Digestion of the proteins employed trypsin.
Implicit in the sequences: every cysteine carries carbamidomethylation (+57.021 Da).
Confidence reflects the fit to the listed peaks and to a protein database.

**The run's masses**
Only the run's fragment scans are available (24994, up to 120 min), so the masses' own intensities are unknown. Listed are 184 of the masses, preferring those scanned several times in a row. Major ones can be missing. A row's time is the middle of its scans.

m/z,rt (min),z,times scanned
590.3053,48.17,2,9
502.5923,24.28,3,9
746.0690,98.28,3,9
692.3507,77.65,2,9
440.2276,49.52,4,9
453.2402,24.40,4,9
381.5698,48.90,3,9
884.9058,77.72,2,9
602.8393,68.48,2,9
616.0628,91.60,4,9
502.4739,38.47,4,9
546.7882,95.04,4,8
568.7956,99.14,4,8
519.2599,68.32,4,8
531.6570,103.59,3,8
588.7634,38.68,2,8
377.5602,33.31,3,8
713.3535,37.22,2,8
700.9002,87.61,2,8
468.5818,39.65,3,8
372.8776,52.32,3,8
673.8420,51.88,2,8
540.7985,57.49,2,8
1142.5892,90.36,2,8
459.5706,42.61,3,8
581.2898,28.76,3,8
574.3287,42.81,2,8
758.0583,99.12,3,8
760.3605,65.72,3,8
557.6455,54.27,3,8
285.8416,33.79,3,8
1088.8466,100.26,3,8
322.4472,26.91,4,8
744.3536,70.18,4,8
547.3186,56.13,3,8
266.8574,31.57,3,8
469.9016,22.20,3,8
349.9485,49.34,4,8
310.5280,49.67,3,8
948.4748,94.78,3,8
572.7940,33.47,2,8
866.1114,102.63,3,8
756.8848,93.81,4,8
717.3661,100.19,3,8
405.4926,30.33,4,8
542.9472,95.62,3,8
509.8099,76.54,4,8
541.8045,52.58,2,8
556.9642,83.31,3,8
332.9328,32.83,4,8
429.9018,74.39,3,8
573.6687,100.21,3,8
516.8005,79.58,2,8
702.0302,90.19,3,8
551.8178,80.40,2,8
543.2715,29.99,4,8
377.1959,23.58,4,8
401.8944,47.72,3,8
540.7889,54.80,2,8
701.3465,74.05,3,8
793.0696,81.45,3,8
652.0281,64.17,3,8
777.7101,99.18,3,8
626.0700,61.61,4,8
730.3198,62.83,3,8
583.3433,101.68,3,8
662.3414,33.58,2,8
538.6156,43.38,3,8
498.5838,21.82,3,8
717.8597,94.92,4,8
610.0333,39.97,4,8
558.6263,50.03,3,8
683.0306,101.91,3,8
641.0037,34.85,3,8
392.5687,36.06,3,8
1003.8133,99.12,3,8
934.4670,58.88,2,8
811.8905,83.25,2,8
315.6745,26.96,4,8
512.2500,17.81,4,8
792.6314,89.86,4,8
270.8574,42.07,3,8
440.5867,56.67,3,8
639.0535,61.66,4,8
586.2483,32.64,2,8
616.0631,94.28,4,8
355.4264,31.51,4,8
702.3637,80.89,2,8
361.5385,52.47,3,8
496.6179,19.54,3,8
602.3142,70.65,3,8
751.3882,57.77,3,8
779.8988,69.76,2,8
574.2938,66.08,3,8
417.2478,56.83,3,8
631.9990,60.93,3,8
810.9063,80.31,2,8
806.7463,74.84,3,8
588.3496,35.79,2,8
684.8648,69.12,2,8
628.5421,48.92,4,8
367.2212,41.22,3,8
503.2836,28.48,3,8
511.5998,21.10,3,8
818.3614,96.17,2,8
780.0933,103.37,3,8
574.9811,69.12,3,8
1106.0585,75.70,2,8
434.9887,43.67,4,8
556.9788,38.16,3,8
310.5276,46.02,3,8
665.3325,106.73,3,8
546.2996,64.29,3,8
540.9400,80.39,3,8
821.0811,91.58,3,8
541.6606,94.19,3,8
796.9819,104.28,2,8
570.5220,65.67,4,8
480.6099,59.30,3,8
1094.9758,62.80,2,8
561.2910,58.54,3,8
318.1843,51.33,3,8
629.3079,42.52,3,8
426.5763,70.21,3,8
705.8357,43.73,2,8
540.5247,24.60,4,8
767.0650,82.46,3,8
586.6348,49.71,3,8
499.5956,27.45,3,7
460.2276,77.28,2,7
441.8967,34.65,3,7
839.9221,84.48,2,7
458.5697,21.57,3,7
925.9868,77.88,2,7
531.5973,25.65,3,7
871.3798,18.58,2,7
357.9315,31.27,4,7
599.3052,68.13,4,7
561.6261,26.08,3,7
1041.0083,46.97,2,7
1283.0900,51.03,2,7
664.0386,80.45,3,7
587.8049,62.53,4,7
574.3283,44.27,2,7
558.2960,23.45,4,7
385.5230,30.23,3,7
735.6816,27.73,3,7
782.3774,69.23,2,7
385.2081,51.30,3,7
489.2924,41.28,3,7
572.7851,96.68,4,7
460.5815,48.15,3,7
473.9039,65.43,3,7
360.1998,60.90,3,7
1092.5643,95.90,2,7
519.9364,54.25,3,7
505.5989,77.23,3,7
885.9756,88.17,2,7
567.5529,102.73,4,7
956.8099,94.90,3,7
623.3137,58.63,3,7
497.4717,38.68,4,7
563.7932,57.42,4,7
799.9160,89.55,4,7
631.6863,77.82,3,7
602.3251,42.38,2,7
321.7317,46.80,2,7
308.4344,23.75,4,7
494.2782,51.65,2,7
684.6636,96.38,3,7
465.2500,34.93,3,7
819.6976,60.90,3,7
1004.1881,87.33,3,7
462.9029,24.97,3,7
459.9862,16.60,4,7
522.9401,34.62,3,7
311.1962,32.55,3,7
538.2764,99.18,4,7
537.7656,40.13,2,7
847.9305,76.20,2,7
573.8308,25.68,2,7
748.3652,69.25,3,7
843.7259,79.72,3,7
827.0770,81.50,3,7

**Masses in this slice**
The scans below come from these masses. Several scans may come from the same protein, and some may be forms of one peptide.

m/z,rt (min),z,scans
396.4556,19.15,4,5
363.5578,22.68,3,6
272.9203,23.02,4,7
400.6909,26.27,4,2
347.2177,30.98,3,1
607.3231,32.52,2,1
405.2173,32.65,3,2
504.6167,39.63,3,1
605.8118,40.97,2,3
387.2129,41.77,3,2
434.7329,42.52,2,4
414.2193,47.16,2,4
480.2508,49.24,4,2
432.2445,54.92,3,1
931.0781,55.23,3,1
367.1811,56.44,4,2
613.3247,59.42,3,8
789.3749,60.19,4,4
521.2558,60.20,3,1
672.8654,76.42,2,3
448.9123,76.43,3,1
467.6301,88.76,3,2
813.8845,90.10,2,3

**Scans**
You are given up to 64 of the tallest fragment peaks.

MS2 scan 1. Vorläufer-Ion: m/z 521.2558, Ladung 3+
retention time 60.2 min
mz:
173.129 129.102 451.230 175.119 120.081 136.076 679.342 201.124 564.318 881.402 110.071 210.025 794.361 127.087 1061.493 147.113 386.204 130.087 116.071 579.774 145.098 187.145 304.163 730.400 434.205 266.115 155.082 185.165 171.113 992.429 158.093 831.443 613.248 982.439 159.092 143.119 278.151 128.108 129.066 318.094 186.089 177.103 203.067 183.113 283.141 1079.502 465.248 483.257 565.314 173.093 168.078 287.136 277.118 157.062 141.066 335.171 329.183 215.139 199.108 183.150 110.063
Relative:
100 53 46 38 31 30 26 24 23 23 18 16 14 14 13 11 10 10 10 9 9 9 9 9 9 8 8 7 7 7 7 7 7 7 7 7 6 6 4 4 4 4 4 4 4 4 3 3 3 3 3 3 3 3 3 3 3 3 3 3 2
Assigned peaks: 120.081 (immonium F), 127.087 (GP-CO internal), 155.082 (GP internal), 158.093 (y1-NH3), 171.113 (PT-CO internal), 173.129 (a2), 175.119 (y1), 183.113 (b2-H2O), 186.089 (QG internal), 199.108 (PT internal), 201.124 (b2), 203.067 (SD internal), 277.118 (FE internal), 283.141 (QGP internal), 287.136 (y2-NH3), 304.163 (y2), 318.094 (SDD internal), 329.183 (b3), 386.204 (b4), 434.205 (y3-NH3), 451.230 (y3), 465.248 (b5-H2O), 483.257 (b5), 564.318 (y4), 579.774 (y10-H2O^2), 613.248 (PPTSDD internal), 679.342 (y5), 881.402 (y7), 1061.493 (y9-H2O), 1079.502 (y9)
Candidates, best first:
#1 TVQGPPTSDDIFER (confidence 0.99)

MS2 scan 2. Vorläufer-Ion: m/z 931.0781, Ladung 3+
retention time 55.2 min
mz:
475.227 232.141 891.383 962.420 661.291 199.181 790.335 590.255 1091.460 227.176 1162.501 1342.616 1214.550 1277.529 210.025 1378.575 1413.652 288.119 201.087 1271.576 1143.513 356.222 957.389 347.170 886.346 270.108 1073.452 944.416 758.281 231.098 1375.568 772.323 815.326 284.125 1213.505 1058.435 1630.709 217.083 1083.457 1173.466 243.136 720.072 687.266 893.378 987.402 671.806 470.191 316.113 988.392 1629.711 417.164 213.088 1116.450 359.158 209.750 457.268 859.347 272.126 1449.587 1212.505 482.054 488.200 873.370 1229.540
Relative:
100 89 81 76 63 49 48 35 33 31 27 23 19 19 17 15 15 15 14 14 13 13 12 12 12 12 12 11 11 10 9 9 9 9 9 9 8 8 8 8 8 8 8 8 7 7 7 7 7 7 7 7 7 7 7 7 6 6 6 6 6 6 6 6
Assigned peaks: 199.181 (a2), 201.087 (EA internal), 213.088 (ET-H2O internal), 217.083 (TD internal), 227.176 (b2), 231.098 (ET internal), 232.141 (y2), 243.136 (LE internal), 270.108 (ATD-H2O internal), 272.126 (AEA internal), 288.119 (ATD internal), 316.113 (DAE internal), 347.170 (y3), 356.222 (b3), 359.158 (AATD internal), 417.164 (TDAE internal), 457.268 (b4), 475.227 (y5), 590.255 (y6), 661.291 (y7), 671.806 (b12^2), 772.323 (y8-H2O), 790.335 (y8), 873.370 (y9-H2O), 891.383 (y9), 893.378 (y26^3), 944.416 (y10-H2O), 962.420 (y10), 1073.452 (y11-H2O), 1091.460 (y11), 1143.513 (b9), 1162.501 (y12), 1214.550 (b10), 1271.576 (b11), 1277.529 (y13), 1342.616 (b12), 1378.575 (y14), 1413.652 (b13), 1629.711 (b15), 1630.709 (y18-H2O)
Candidates, best first:
#1 LLETPYHCEAGAATDAEATEADGADGR (confidence 0.99)

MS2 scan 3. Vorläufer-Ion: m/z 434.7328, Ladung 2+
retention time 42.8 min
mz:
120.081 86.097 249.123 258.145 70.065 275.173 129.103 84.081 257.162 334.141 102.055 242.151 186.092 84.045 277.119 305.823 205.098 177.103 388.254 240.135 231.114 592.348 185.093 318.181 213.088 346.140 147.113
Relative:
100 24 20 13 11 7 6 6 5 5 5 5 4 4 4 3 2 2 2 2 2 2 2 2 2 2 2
Assigned peaks: 84.045 (immonium E-H2O), 84.081 (immonium K-NH3), 86.097 (immonium L/I), 102.055 (immonium E), 120.081 (immonium F), 129.103 (y1-H2O), 147.113 (y1), 177.103 (GF-CO internal), 205.098 (GF internal), 242.151 (IQ internal), 249.123 (a2), 257.162 (y2-H2O), 258.145 (y2-NH3), 275.173 (y2), 277.119 (b2), 318.181 (GFI internal), 334.141 (b3), 388.254 (y3), 592.348 (y5)
Candidates, best first:
#1 FEGFIQK (confidence 0.99)

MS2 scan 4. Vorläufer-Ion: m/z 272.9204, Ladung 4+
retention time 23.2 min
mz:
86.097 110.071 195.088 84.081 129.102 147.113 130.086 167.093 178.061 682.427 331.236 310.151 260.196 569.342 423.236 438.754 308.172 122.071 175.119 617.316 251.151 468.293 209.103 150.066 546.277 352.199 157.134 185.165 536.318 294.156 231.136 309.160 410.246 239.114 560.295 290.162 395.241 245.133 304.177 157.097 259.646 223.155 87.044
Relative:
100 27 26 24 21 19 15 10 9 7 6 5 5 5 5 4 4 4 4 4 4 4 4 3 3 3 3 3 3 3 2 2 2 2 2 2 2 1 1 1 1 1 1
Assigned peaks: 84.081 (immonium K-NH3), 86.097 (immonium L/I), 110.071 (immonium H), 129.102 (y1-H2O), 130.086 (y1-NH3), 147.113 (y1), 157.097 (VG internal), 167.093 (GH-CO internal), 185.165 (a2), 195.088 (GH internal), 209.103 (HA internal), 223.155 (HL-CO internal), 239.114 (TH internal), 251.151 (HL internal), 260.196 (y2), 294.156 (VGH internal), 308.172 (GHL internal), 310.151 (THA internal), 331.236 (y3), 352.199 (HLT internal), 410.246 (y7^2), 423.236 (LTHA internal), 438.754 (y8^2), 468.293 (y4), 569.342 (y5), 682.427 (y6)
Candidates, best first:
#1 IVGHLTHALK (confidence 0.99)

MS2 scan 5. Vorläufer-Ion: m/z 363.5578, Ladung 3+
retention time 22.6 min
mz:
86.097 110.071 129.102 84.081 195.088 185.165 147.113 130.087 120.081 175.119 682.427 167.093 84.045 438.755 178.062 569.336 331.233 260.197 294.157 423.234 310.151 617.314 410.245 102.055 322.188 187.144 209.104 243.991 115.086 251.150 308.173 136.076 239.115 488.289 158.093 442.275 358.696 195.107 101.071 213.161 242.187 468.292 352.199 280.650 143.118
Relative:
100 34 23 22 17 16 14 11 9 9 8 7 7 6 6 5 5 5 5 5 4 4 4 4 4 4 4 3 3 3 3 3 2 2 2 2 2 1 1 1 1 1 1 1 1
Same neutral mass as scan 4, in a different charge state. The peaks in common include scan 4's y1, y2, y3, y4, y5, y6, y7^2 and y8^2.
Assigned peaks: 84.081 (immonium K-NH3), 86.097 (immonium L/I), 110.071 (immonium H), 129.102 (y1-H2O), 130.087 (y1-NH3), 147.113 (y1), 167.093 (GH-CO internal), 185.165 (a2), 195.088 (GH internal), 209.104 (HA internal), 213.161 (b2), 239.115 (TH internal), 242.187 (a3), 251.150 (HL internal), 260.197 (y2), 294.157 (VGH internal), 308.173 (GHL internal), 310.151 (THA internal), 322.188 (HAL internal), 331.233 (y3), 352.199 (HLT internal), 410.245 (y7^2), 423.234 (LTHA internal), 438.755 (y8^2), 468.292 (y4), 488.289 (y9^2), 569.336 (y5), 682.427 (y6)
Candidates, best first:
#1 IVGHLTHALK (confidence 0.99)

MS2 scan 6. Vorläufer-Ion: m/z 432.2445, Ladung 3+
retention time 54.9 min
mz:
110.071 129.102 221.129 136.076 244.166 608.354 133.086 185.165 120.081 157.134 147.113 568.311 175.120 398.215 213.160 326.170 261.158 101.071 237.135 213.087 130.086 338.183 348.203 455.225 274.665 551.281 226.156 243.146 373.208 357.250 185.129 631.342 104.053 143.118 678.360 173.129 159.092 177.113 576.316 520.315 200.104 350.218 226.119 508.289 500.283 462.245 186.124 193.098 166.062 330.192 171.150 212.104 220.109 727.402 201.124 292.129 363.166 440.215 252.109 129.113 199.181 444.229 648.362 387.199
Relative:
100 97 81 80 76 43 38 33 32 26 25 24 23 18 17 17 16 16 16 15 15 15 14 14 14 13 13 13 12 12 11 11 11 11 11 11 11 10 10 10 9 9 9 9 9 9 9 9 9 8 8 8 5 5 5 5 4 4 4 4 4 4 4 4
Assigned peaks: 101.071 (immonium Q), 129.102 (y1-H2O), 130.086 (y1-NH3), 136.076 (immonium Y), 147.113 (y1), 186.124 (b2), 226.119 (b3-NH3), 226.156 (y2-H2O), 243.146 (b3), 244.166 (y2), 292.129 (GYA internal), 357.250 (y3), 363.166 (YAQ internal), 520.315 (y4), 576.316 (b6), 631.342 (y5-NH3)
Candidates, best first:
#1 GKGLGYAQYLPK (confidence 0.99)

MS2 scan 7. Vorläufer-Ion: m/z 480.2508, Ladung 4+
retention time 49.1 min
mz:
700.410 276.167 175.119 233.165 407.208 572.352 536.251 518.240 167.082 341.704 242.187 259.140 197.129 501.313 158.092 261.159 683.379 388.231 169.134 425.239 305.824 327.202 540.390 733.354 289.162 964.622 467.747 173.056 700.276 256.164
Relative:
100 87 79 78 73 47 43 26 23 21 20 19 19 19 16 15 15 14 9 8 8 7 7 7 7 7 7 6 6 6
Assigned peaks: 158.092 (y1-NH3), 169.134 (PV-CO internal), 173.056 (DG internal), 175.119 (y1), 197.129 (PV internal), 242.187 (b2), 259.140 (y2-NH3), 276.167 (y2), 407.208 (y3), 425.239 (PVVE internal), 518.240 (y4-H2O), 536.251 (y4), 540.390 (b5), 964.622 (b9)
Candidates, best first:
#1 IKVAKPVVEMDGDEMTR (confidence 0.90)
Apparently also in the isolation window: FIQALVNR (2+, m/z 480.79): 261.159 (b2), 289.162 (y2), 388.231 (y3), 501.313 (y4), 572.352 (y5), 700.410 (y6)

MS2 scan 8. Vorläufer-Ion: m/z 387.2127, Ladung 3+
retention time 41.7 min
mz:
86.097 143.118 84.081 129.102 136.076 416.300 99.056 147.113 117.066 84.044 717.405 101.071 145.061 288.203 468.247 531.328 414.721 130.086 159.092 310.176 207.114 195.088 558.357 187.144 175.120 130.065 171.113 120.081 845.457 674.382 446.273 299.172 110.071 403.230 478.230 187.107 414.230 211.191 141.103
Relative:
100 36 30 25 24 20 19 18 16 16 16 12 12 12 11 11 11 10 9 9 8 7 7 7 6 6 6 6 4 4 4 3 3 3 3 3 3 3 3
Assigned peaks: 84.044 (immonium Q-NH3), 84.081 (immonium K-NH3), 86.097 (immonium L/I), 101.071 (immonium Q), 117.066 (a2), 129.102 (y1-H2O), 130.086 (y1-NH3), 143.118 (GI-CO internal), 145.061 (b2), 147.113 (y1), 159.092 (immonium W), 171.113 (GI internal), 299.172 (GIQ internal), 414.230 (y6-H2O^2), 414.721 (y6-NH3^2), 416.300 (y3), 531.328 (y4), 717.405 (y5), 845.457 (y6)
Candidates, best first:
#1 GSGIQWDLRK (confidence 0.99)

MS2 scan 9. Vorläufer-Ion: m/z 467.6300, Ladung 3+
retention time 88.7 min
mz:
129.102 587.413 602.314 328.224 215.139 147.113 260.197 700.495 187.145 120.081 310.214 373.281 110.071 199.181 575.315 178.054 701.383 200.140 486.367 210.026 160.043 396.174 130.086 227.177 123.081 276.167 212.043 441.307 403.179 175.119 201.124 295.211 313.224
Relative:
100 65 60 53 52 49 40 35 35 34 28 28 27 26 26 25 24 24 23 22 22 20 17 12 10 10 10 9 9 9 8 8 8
Assigned peaks: 129.102 (y1-H2O), 130.086 (y1-NH3), 147.113 (y1), 187.145 (y3^2), 199.181 (LL-CO internal), 200.140 (b2), 201.124 (LS internal), 215.139 (LT internal), 227.177 (LL internal), 260.197 (y2), 295.211 (b3-H2O), 310.214 (LTL-H2O internal), 313.224 (b3), 328.224 (LTL internal), 373.281 (y3), 403.179 (LSSD internal), 441.307 (LTLL internal), 486.367 (y4), 587.413 (y5), 602.314 (b6), 700.495 (y6), 701.383 (b7)
Candidates, best first:
#1 AKLSSDVLTLLIK (confidence 0.99)

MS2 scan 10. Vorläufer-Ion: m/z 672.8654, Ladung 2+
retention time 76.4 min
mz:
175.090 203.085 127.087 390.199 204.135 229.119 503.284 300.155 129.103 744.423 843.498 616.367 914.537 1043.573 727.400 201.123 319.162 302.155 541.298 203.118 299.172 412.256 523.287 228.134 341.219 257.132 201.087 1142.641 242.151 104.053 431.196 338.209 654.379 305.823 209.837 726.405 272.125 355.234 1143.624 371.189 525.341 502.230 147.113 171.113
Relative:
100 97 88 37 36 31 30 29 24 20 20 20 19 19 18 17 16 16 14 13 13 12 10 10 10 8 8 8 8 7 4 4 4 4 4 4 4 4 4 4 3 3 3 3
Assigned peaks: 104.053 (immonium M), 129.103 (y1-H2O), 147.113 (y1), 171.113 (AV internal), 175.090 (a2), 201.087 (EA internal), 201.123 (VE-CO internal), 203.085 (b2), 204.135 (y2), 228.134 (VQ internal), 229.119 (VE internal), 242.151 (QL internal), 299.172 (AVQ internal), 300.155 (VEA internal), 302.155 (b3), 319.162 (y3), 341.219 (VQL internal), 355.234 (QLI internal), 390.199 (y4), 412.256 (AVQL internal), 431.196 (b4), 502.230 (b5), 503.284 (y5), 616.367 (y6), 726.405 (y7-H2O), 727.400 (y7-NH3), 744.423 (y7), 843.498 (y8), 914.537 (y9), 1043.573 (y10), 1142.641 (y11)
Candidates, best first:
#1 AMVEAVQLIADGK (confidence 0.99)

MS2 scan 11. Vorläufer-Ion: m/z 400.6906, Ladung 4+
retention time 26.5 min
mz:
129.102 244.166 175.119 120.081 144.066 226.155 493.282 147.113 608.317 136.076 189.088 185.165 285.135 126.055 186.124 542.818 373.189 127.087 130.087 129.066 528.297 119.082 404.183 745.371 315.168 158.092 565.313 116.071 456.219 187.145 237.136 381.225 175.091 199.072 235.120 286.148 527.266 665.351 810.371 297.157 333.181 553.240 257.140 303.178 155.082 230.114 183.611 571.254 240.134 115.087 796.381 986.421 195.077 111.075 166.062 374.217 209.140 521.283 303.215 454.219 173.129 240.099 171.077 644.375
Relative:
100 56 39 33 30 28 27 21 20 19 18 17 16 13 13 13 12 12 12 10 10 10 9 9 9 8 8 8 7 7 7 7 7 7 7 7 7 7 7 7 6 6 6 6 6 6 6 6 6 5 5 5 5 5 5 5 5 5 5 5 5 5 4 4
Assigned peaks: 120.081 (immonium F), 129.102 (y1-H2O), 130.087 (y1-NH3), 147.113 (y1), 189.088 (a2), 199.072 (b2-H2O), 226.155 (y2-H2O), 244.166 (y2), 333.181 (y5^2), 381.225 (y3), 454.219 (y7-H2O^2), 527.266 (y8^2), 528.297 (y4), 665.351 (y5), 796.381 (y6)
Candidates, best first:
#1 DTQAMKEMHFHPK (confidence 0.99)

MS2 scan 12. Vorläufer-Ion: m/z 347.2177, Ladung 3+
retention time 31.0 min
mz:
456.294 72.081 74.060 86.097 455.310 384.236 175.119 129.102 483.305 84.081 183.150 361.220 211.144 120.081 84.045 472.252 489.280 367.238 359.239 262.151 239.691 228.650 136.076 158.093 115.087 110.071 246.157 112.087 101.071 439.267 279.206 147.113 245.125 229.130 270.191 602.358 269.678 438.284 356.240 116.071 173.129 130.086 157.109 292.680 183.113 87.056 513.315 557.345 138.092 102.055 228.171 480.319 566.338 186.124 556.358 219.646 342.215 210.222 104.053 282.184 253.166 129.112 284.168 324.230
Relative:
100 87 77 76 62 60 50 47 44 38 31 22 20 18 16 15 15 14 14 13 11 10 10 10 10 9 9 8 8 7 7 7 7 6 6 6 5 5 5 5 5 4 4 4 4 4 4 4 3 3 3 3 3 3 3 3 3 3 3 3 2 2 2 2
Assigned peaks: 72.081 (immonium V), 74.060 (immonium T), 86.097 (immonium L/I), 87.056 (immonium N), 112.087 (immonium R-NH3), 129.112 (a1), 157.109 (y1-H2O), 158.093 (y1-NH3), 175.119 (y1), 183.150 (PL-CO internal), 211.144 (PL internal), 228.650 (y4^2), 229.130 (y2-NH3), 246.157 (y2), 253.166 (b2-NH3), 270.191 (b2), 282.184 (PLA internal), 284.168 (b5-NH3^2), 292.680 (b5^2), 342.215 (y3-NH3), 356.240 (a3), 359.239 (y3), 384.236 (b3), 438.284 (y4-H2O), 439.267 (y4-NH3), 455.310 (a4), 456.294 (y4), 483.305 (b4), 557.345 (y5), 566.338 (b5-H2O)
Candidates, best first:
#1 RLNVTPLAR (confidence 0.99)

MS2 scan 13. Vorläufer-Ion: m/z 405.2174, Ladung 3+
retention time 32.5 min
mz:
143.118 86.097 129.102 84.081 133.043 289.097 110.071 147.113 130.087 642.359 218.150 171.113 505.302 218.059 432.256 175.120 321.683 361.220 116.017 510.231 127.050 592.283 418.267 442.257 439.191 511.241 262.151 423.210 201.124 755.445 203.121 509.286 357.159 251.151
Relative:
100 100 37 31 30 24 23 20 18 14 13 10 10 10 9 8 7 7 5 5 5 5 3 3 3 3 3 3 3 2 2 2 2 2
Assigned peaks: 84.081 (immonium K-NH3), 86.097 (immonium L/I), 110.071 (immonium H), 129.102 (y1-H2O), 130.087 (y1-NH3), 133.043 (immonium C(cam)), 143.118 (a2), 147.113 (y1), 171.113 (b2), 201.124 (y2-NH3), 218.059 (CG internal), 218.150 (y2), 251.151 (IH internal), 289.097 (CGA internal), 321.683 (y6^2), 418.267 (y4), 442.257 (y9^2), 505.302 (y5), 642.359 (y6), 755.445 (y7)
Candidates, best first:
#1 GLCGAIHSSIAK (confidence 0.99)

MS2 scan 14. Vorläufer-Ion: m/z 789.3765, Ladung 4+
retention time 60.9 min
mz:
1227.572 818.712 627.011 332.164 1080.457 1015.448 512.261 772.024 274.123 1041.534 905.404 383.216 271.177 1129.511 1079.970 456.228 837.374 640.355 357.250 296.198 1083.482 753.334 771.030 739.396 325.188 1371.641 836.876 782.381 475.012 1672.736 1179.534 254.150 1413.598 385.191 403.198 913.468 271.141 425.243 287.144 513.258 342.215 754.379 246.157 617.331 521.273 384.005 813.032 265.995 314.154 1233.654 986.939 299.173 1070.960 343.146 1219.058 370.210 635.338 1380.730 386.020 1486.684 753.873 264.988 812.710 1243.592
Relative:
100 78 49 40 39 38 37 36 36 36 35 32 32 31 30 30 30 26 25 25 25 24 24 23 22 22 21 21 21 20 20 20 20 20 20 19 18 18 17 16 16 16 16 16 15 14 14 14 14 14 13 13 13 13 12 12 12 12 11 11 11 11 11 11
Assigned peaks: 246.157 (y2), 254.150 (GVP internal), 271.141 (AAAG internal), 274.123 (CL internal), 296.198 (VPV internal), 299.173 (AAGV internal), 314.154 (b3-H2O), 325.188 (AGVP internal), 332.164 (b3), 383.216 (y3), 385.191 (b4-H2O), 403.198 (b4), 425.243 (PVVE internal), 456.228 (b5-H2O), 512.261 (y4), 521.273 (y8^2), 640.355 (y5), 753.334 (y19^3), 818.712 (y21^3), 836.876 (y14^2), 837.374 (y14^2 13C), 905.404 (y15^2), 913.468 (y7), 986.939 (y16^2), 1015.448 (y17^2), 1041.534 (y8), 1070.960 (y18-H2O^2), 1079.970 (y18^2), 1129.511 (y19^2), 1219.058 (y21-NH3^2), 1227.572 (y21^2), 1243.592 (y10), 1371.641 (y11), 1486.684 (y12), 1672.736 (y14)
Candidates, best first:
#1 SIMAAAGVPVVEGYHGEDQSDQCLKEHAR (confidence 0.99)

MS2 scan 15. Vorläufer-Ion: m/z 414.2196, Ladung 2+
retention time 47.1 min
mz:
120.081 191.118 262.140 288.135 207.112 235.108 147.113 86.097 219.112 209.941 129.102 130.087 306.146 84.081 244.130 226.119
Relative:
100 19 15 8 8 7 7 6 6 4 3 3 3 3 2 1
Assigned peaks: no assignments
Candidates, best first: none found

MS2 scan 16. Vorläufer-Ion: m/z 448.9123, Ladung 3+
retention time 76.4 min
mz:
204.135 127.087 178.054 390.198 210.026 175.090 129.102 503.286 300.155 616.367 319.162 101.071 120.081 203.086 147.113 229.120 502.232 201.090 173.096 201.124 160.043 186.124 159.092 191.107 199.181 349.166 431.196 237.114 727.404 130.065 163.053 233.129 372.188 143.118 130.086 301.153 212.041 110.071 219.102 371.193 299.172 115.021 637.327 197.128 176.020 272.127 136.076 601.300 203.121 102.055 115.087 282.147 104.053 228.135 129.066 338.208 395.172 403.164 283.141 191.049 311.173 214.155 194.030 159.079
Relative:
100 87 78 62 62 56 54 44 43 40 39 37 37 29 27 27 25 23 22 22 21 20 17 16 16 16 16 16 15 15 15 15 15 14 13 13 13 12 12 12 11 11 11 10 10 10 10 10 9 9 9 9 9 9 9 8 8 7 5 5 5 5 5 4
Same neutral mass as scan 10, in a different charge state and at about the same time. The peaks in common include scan 10's b4, b5, y1, y2, y3, y4, y5 and y6.
Assigned peaks: 101.071 (immonium Q), 102.055 (immonium E), 104.053 (immonium M), 129.102 (y1-H2O), 130.086 (y1-NH3), 147.113 (y1), 175.090 (a2), 186.124 (y2-H2O), 203.086 (b2), 204.135 (y2), 282.147 (VEA-H2O internal), 299.172 (AVQ internal), 300.155 (VEA internal), 301.153 (y3-H2O), 319.162 (y3), 372.188 (y4-H2O), 390.198 (y4), 431.196 (b4), 502.232 (b5), 503.286 (y5), 601.300 (b6), 616.367 (y6), 727.404 (y7-NH3)
Candidates, best first:
#1 AMVEAVQLIADGK (confidence 0.99)

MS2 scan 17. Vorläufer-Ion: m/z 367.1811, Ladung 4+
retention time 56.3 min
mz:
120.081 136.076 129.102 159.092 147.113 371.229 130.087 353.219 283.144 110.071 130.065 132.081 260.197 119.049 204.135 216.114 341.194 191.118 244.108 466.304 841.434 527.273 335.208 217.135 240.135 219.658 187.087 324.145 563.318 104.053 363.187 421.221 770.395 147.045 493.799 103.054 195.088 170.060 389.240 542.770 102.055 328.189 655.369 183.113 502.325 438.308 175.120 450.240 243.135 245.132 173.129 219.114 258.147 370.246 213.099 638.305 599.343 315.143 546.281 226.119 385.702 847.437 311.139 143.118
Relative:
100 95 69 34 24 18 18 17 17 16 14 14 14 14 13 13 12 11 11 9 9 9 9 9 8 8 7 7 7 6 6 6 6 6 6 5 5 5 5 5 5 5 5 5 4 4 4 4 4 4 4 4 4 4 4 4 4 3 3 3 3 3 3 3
Assigned peaks: 110.071 (immonium H), 120.081 (immonium F), 129.102 (y1-H2O), 130.087 (y1-NH3), 136.076 (immonium Y), 147.113 (y1), 159.092 (immonium W), 191.118 (FA-CO internal), 195.088 (HG internal), 204.135 (y2), 216.114 (GW-CO internal), 219.114 (FA internal), 244.108 (GW internal), 283.144 (a2), 311.139 (b2), 315.143 (AGW internal), 324.145 (WH internal), 328.189 (y5^2), 341.194 (y3), 385.702 (y6^2), 421.221 (y7^2), 527.273 (y4), 542.770 (y9^2), 655.369 (y5), 770.395 (y6), 841.434 (y7)
Candidates, best first:
#1 YFAGWADKWHGK (confidence 0.99)

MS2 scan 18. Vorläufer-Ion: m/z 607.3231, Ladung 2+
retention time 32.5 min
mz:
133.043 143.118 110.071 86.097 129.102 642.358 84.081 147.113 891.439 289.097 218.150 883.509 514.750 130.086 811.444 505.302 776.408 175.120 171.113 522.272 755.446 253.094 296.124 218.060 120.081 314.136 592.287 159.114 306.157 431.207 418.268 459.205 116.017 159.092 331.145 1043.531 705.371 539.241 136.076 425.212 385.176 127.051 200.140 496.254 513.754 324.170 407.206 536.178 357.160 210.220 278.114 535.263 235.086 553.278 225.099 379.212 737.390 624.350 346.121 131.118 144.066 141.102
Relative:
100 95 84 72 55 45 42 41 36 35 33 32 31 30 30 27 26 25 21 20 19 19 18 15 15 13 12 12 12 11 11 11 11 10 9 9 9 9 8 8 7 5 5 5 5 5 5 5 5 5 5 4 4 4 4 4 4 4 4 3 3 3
Same neutral mass as scan 13, in a different charge state and at about the same time. Shared peaks include scan 13's b2, y1, y2, y4, y5, y6 and y7.
Assigned peaks: 84.081 (immonium K-NH3), 86.097 (immonium L/I), 110.071 (immonium H), 129.102 (y1-H2O), 130.086 (y1-NH3), 133.043 (immonium C(cam)), 143.118 (a2), 147.113 (y1), 171.113 (b2), 200.140 (y2-H2O), 218.060 (CG internal), 218.150 (y2), 225.099 (HS internal), 289.097 (CGA internal), 331.145 (b3), 379.212 (GAIH internal), 418.268 (y4), 431.207 (a5), 459.205 (b5), 505.302 (y5), 513.754 (y10-NH3^2), 522.272 (y10^2), 624.350 (y6-H2O), 642.358 (y6), 755.446 (y7), 883.509 (y9), 1043.531 (y10)
Candidates, best first:
#1 GLCGAIHSSIAK (confidence 0.99)

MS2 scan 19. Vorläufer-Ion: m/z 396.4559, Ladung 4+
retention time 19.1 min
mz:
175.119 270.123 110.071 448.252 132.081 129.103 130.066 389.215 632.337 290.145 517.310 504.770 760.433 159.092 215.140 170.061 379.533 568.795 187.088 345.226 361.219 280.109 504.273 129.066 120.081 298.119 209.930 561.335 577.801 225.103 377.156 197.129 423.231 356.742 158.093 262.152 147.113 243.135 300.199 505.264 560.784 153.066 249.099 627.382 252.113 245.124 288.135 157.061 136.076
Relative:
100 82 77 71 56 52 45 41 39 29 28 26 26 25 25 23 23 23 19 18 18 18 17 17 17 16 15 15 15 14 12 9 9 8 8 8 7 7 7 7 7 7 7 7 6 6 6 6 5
Assigned peaks: 110.071 (immonium H), 158.093 (y1-NH3), 159.092 (immonium W), 175.119 (y1), 215.140 (LE-CO internal), 243.135 (LE internal), 288.135 (a2), 290.145 (y2), 298.119 (b2-H2O), 389.215 (y3), 423.231 (y10^3), 504.273 (y8-H2O^2), 504.770 (y8-NH3^2), 517.310 (y4), 568.795 (y9-H2O^2), 577.801 (y9^2), 632.337 (y5), 760.433 (y6)
Candidates, best first:
#1 EWLEQHKDKVDR (confidence 0.99)

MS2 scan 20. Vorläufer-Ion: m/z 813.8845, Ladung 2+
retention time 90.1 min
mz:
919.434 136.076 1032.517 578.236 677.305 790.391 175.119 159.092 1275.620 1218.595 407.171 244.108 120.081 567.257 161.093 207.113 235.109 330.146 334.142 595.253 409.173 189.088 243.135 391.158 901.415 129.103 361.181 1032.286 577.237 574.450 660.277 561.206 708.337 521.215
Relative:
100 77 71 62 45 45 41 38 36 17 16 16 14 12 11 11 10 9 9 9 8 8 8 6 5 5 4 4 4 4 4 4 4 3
Assigned peaks: 136.076 (immonium Y), 159.092 (immonium W), 161.093 (a2), 175.119 (y1), 189.088 (b2), 243.135 (IE internal), 244.108 (GW internal), 334.142 (b3-H2O), 361.181 (y3), 391.158 (b4-H2O), 407.171 (YGW internal), 409.173 (b4), 521.215 (y4), 561.206 (y5-NH3), 567.257 (a5), 577.237 (b5-H2O), 578.236 (y5), 595.253 (b5), 660.277 (y6-NH3), 677.305 (y6), 708.337 (b6), 790.391 (y7), 901.415 (y8-H2O), 919.434 (y8), 1032.517 (y9), 1218.595 (y10), 1275.620 (y11)
Candidates, best first:
#1 TSYGWIEIVGCADR (confidence 0.99)

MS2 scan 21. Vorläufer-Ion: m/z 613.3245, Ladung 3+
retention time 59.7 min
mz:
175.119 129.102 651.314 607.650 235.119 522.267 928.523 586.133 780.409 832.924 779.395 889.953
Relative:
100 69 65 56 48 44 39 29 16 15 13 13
Assigned peaks: 129.102 (b2^2), 175.119 (y1), 607.650 (prec-NH3^3)
Candidates, best first:
#1 KKFYVFGVAM[Oxidation]TMMIR (confidence 0.25)
#2 KKFYVFGVAMTM[Oxidation]MIR (confidence 0.15)
#3 KKFYVFGVAMTMM[Oxidation]IR (confidence 0.05)

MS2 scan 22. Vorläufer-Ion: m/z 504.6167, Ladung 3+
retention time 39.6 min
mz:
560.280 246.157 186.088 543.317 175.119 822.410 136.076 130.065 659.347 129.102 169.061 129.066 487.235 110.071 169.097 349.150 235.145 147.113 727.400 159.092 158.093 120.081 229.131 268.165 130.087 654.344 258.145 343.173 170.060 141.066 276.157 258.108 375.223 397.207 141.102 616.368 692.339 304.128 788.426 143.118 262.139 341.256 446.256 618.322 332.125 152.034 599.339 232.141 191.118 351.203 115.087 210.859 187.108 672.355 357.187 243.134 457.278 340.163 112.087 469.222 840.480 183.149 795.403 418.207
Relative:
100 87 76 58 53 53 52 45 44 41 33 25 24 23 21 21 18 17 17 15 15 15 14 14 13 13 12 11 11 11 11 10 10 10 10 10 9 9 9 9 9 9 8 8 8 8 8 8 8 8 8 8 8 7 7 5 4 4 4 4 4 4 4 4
Assigned peaks: 129.102 (y1-H2O), 130.087 (y1-NH3), 147.113 (y1), 258.145 (y2-H2O), 276.157 (y2), 341.256 (b3), 375.223 (y3), 446.256 (y4), 543.317 (y5), 599.339 (b5), 654.344 (y6-H2O), 672.355 (y6), 727.400 (b6), 840.480 (b7)
Candidates, best first:
#1 KVIEEQLEPAVEK (confidence 0.99)

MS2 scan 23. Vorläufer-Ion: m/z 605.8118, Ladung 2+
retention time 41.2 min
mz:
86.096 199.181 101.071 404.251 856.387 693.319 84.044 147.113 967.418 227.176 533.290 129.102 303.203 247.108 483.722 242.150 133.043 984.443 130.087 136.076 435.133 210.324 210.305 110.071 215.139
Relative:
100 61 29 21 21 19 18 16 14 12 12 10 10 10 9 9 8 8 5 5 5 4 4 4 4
Assigned peaks: 84.044 (immonium E-H2O), 86.096 (immonium L/I), 101.071 (immonium Q), 129.102 (y1-H2O), 130.087 (y1-NH3), 133.043 (immonium C(cam)), 136.076 (immonium Y), 147.113 (y1), 199.181 (a2), 227.176 (b2), 242.150 (LQ internal), 303.203 (y3), 404.251 (y4), 483.722 (y8-H2O^2), 533.290 (y5), 693.319 (y6), 856.387 (y7), 967.418 (y8-NH3), 984.443 (y8)
Candidates, best first:
#1 LLQYCETGVK (confidence 0.99)

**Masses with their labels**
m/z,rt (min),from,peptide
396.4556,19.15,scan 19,EWLEQHKDKVDR
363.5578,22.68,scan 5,IVGHLTHALK
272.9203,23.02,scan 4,IVGHLTHALK
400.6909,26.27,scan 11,DTQAMKEMHFHPK
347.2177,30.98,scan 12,RLNVTPLAR
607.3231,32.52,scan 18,GLCGAIHSSIAK
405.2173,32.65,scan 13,GLCGAIHSSIAK
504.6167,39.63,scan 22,KVIEEQLEPAVEK
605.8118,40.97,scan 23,LLQYCETGVK
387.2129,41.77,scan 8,GSGIQWDLRK
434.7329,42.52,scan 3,FEGFIQK
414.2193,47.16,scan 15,no label
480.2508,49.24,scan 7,IKVAKPVVEMDGDEMTR
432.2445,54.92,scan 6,GKGLGYAQYLPK
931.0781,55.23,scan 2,LLETPYHCEAGAATDAEATEADGADGR
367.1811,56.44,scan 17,YFAGWADKWHGK
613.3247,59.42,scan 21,KKFYVFGVAM[Oxidation]TMMIR (only a guess)
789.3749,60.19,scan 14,SIMAAAGVPVVEGYHGEDQSDQCLKEHAR
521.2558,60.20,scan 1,TVQGPPTSDDIFER
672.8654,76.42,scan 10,AMVEAVQLIADGK
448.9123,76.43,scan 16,AMVEAVQLIADGK
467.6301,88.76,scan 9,AKLSSDVLTLLIK
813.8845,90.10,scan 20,TSYGWIEIVGCADR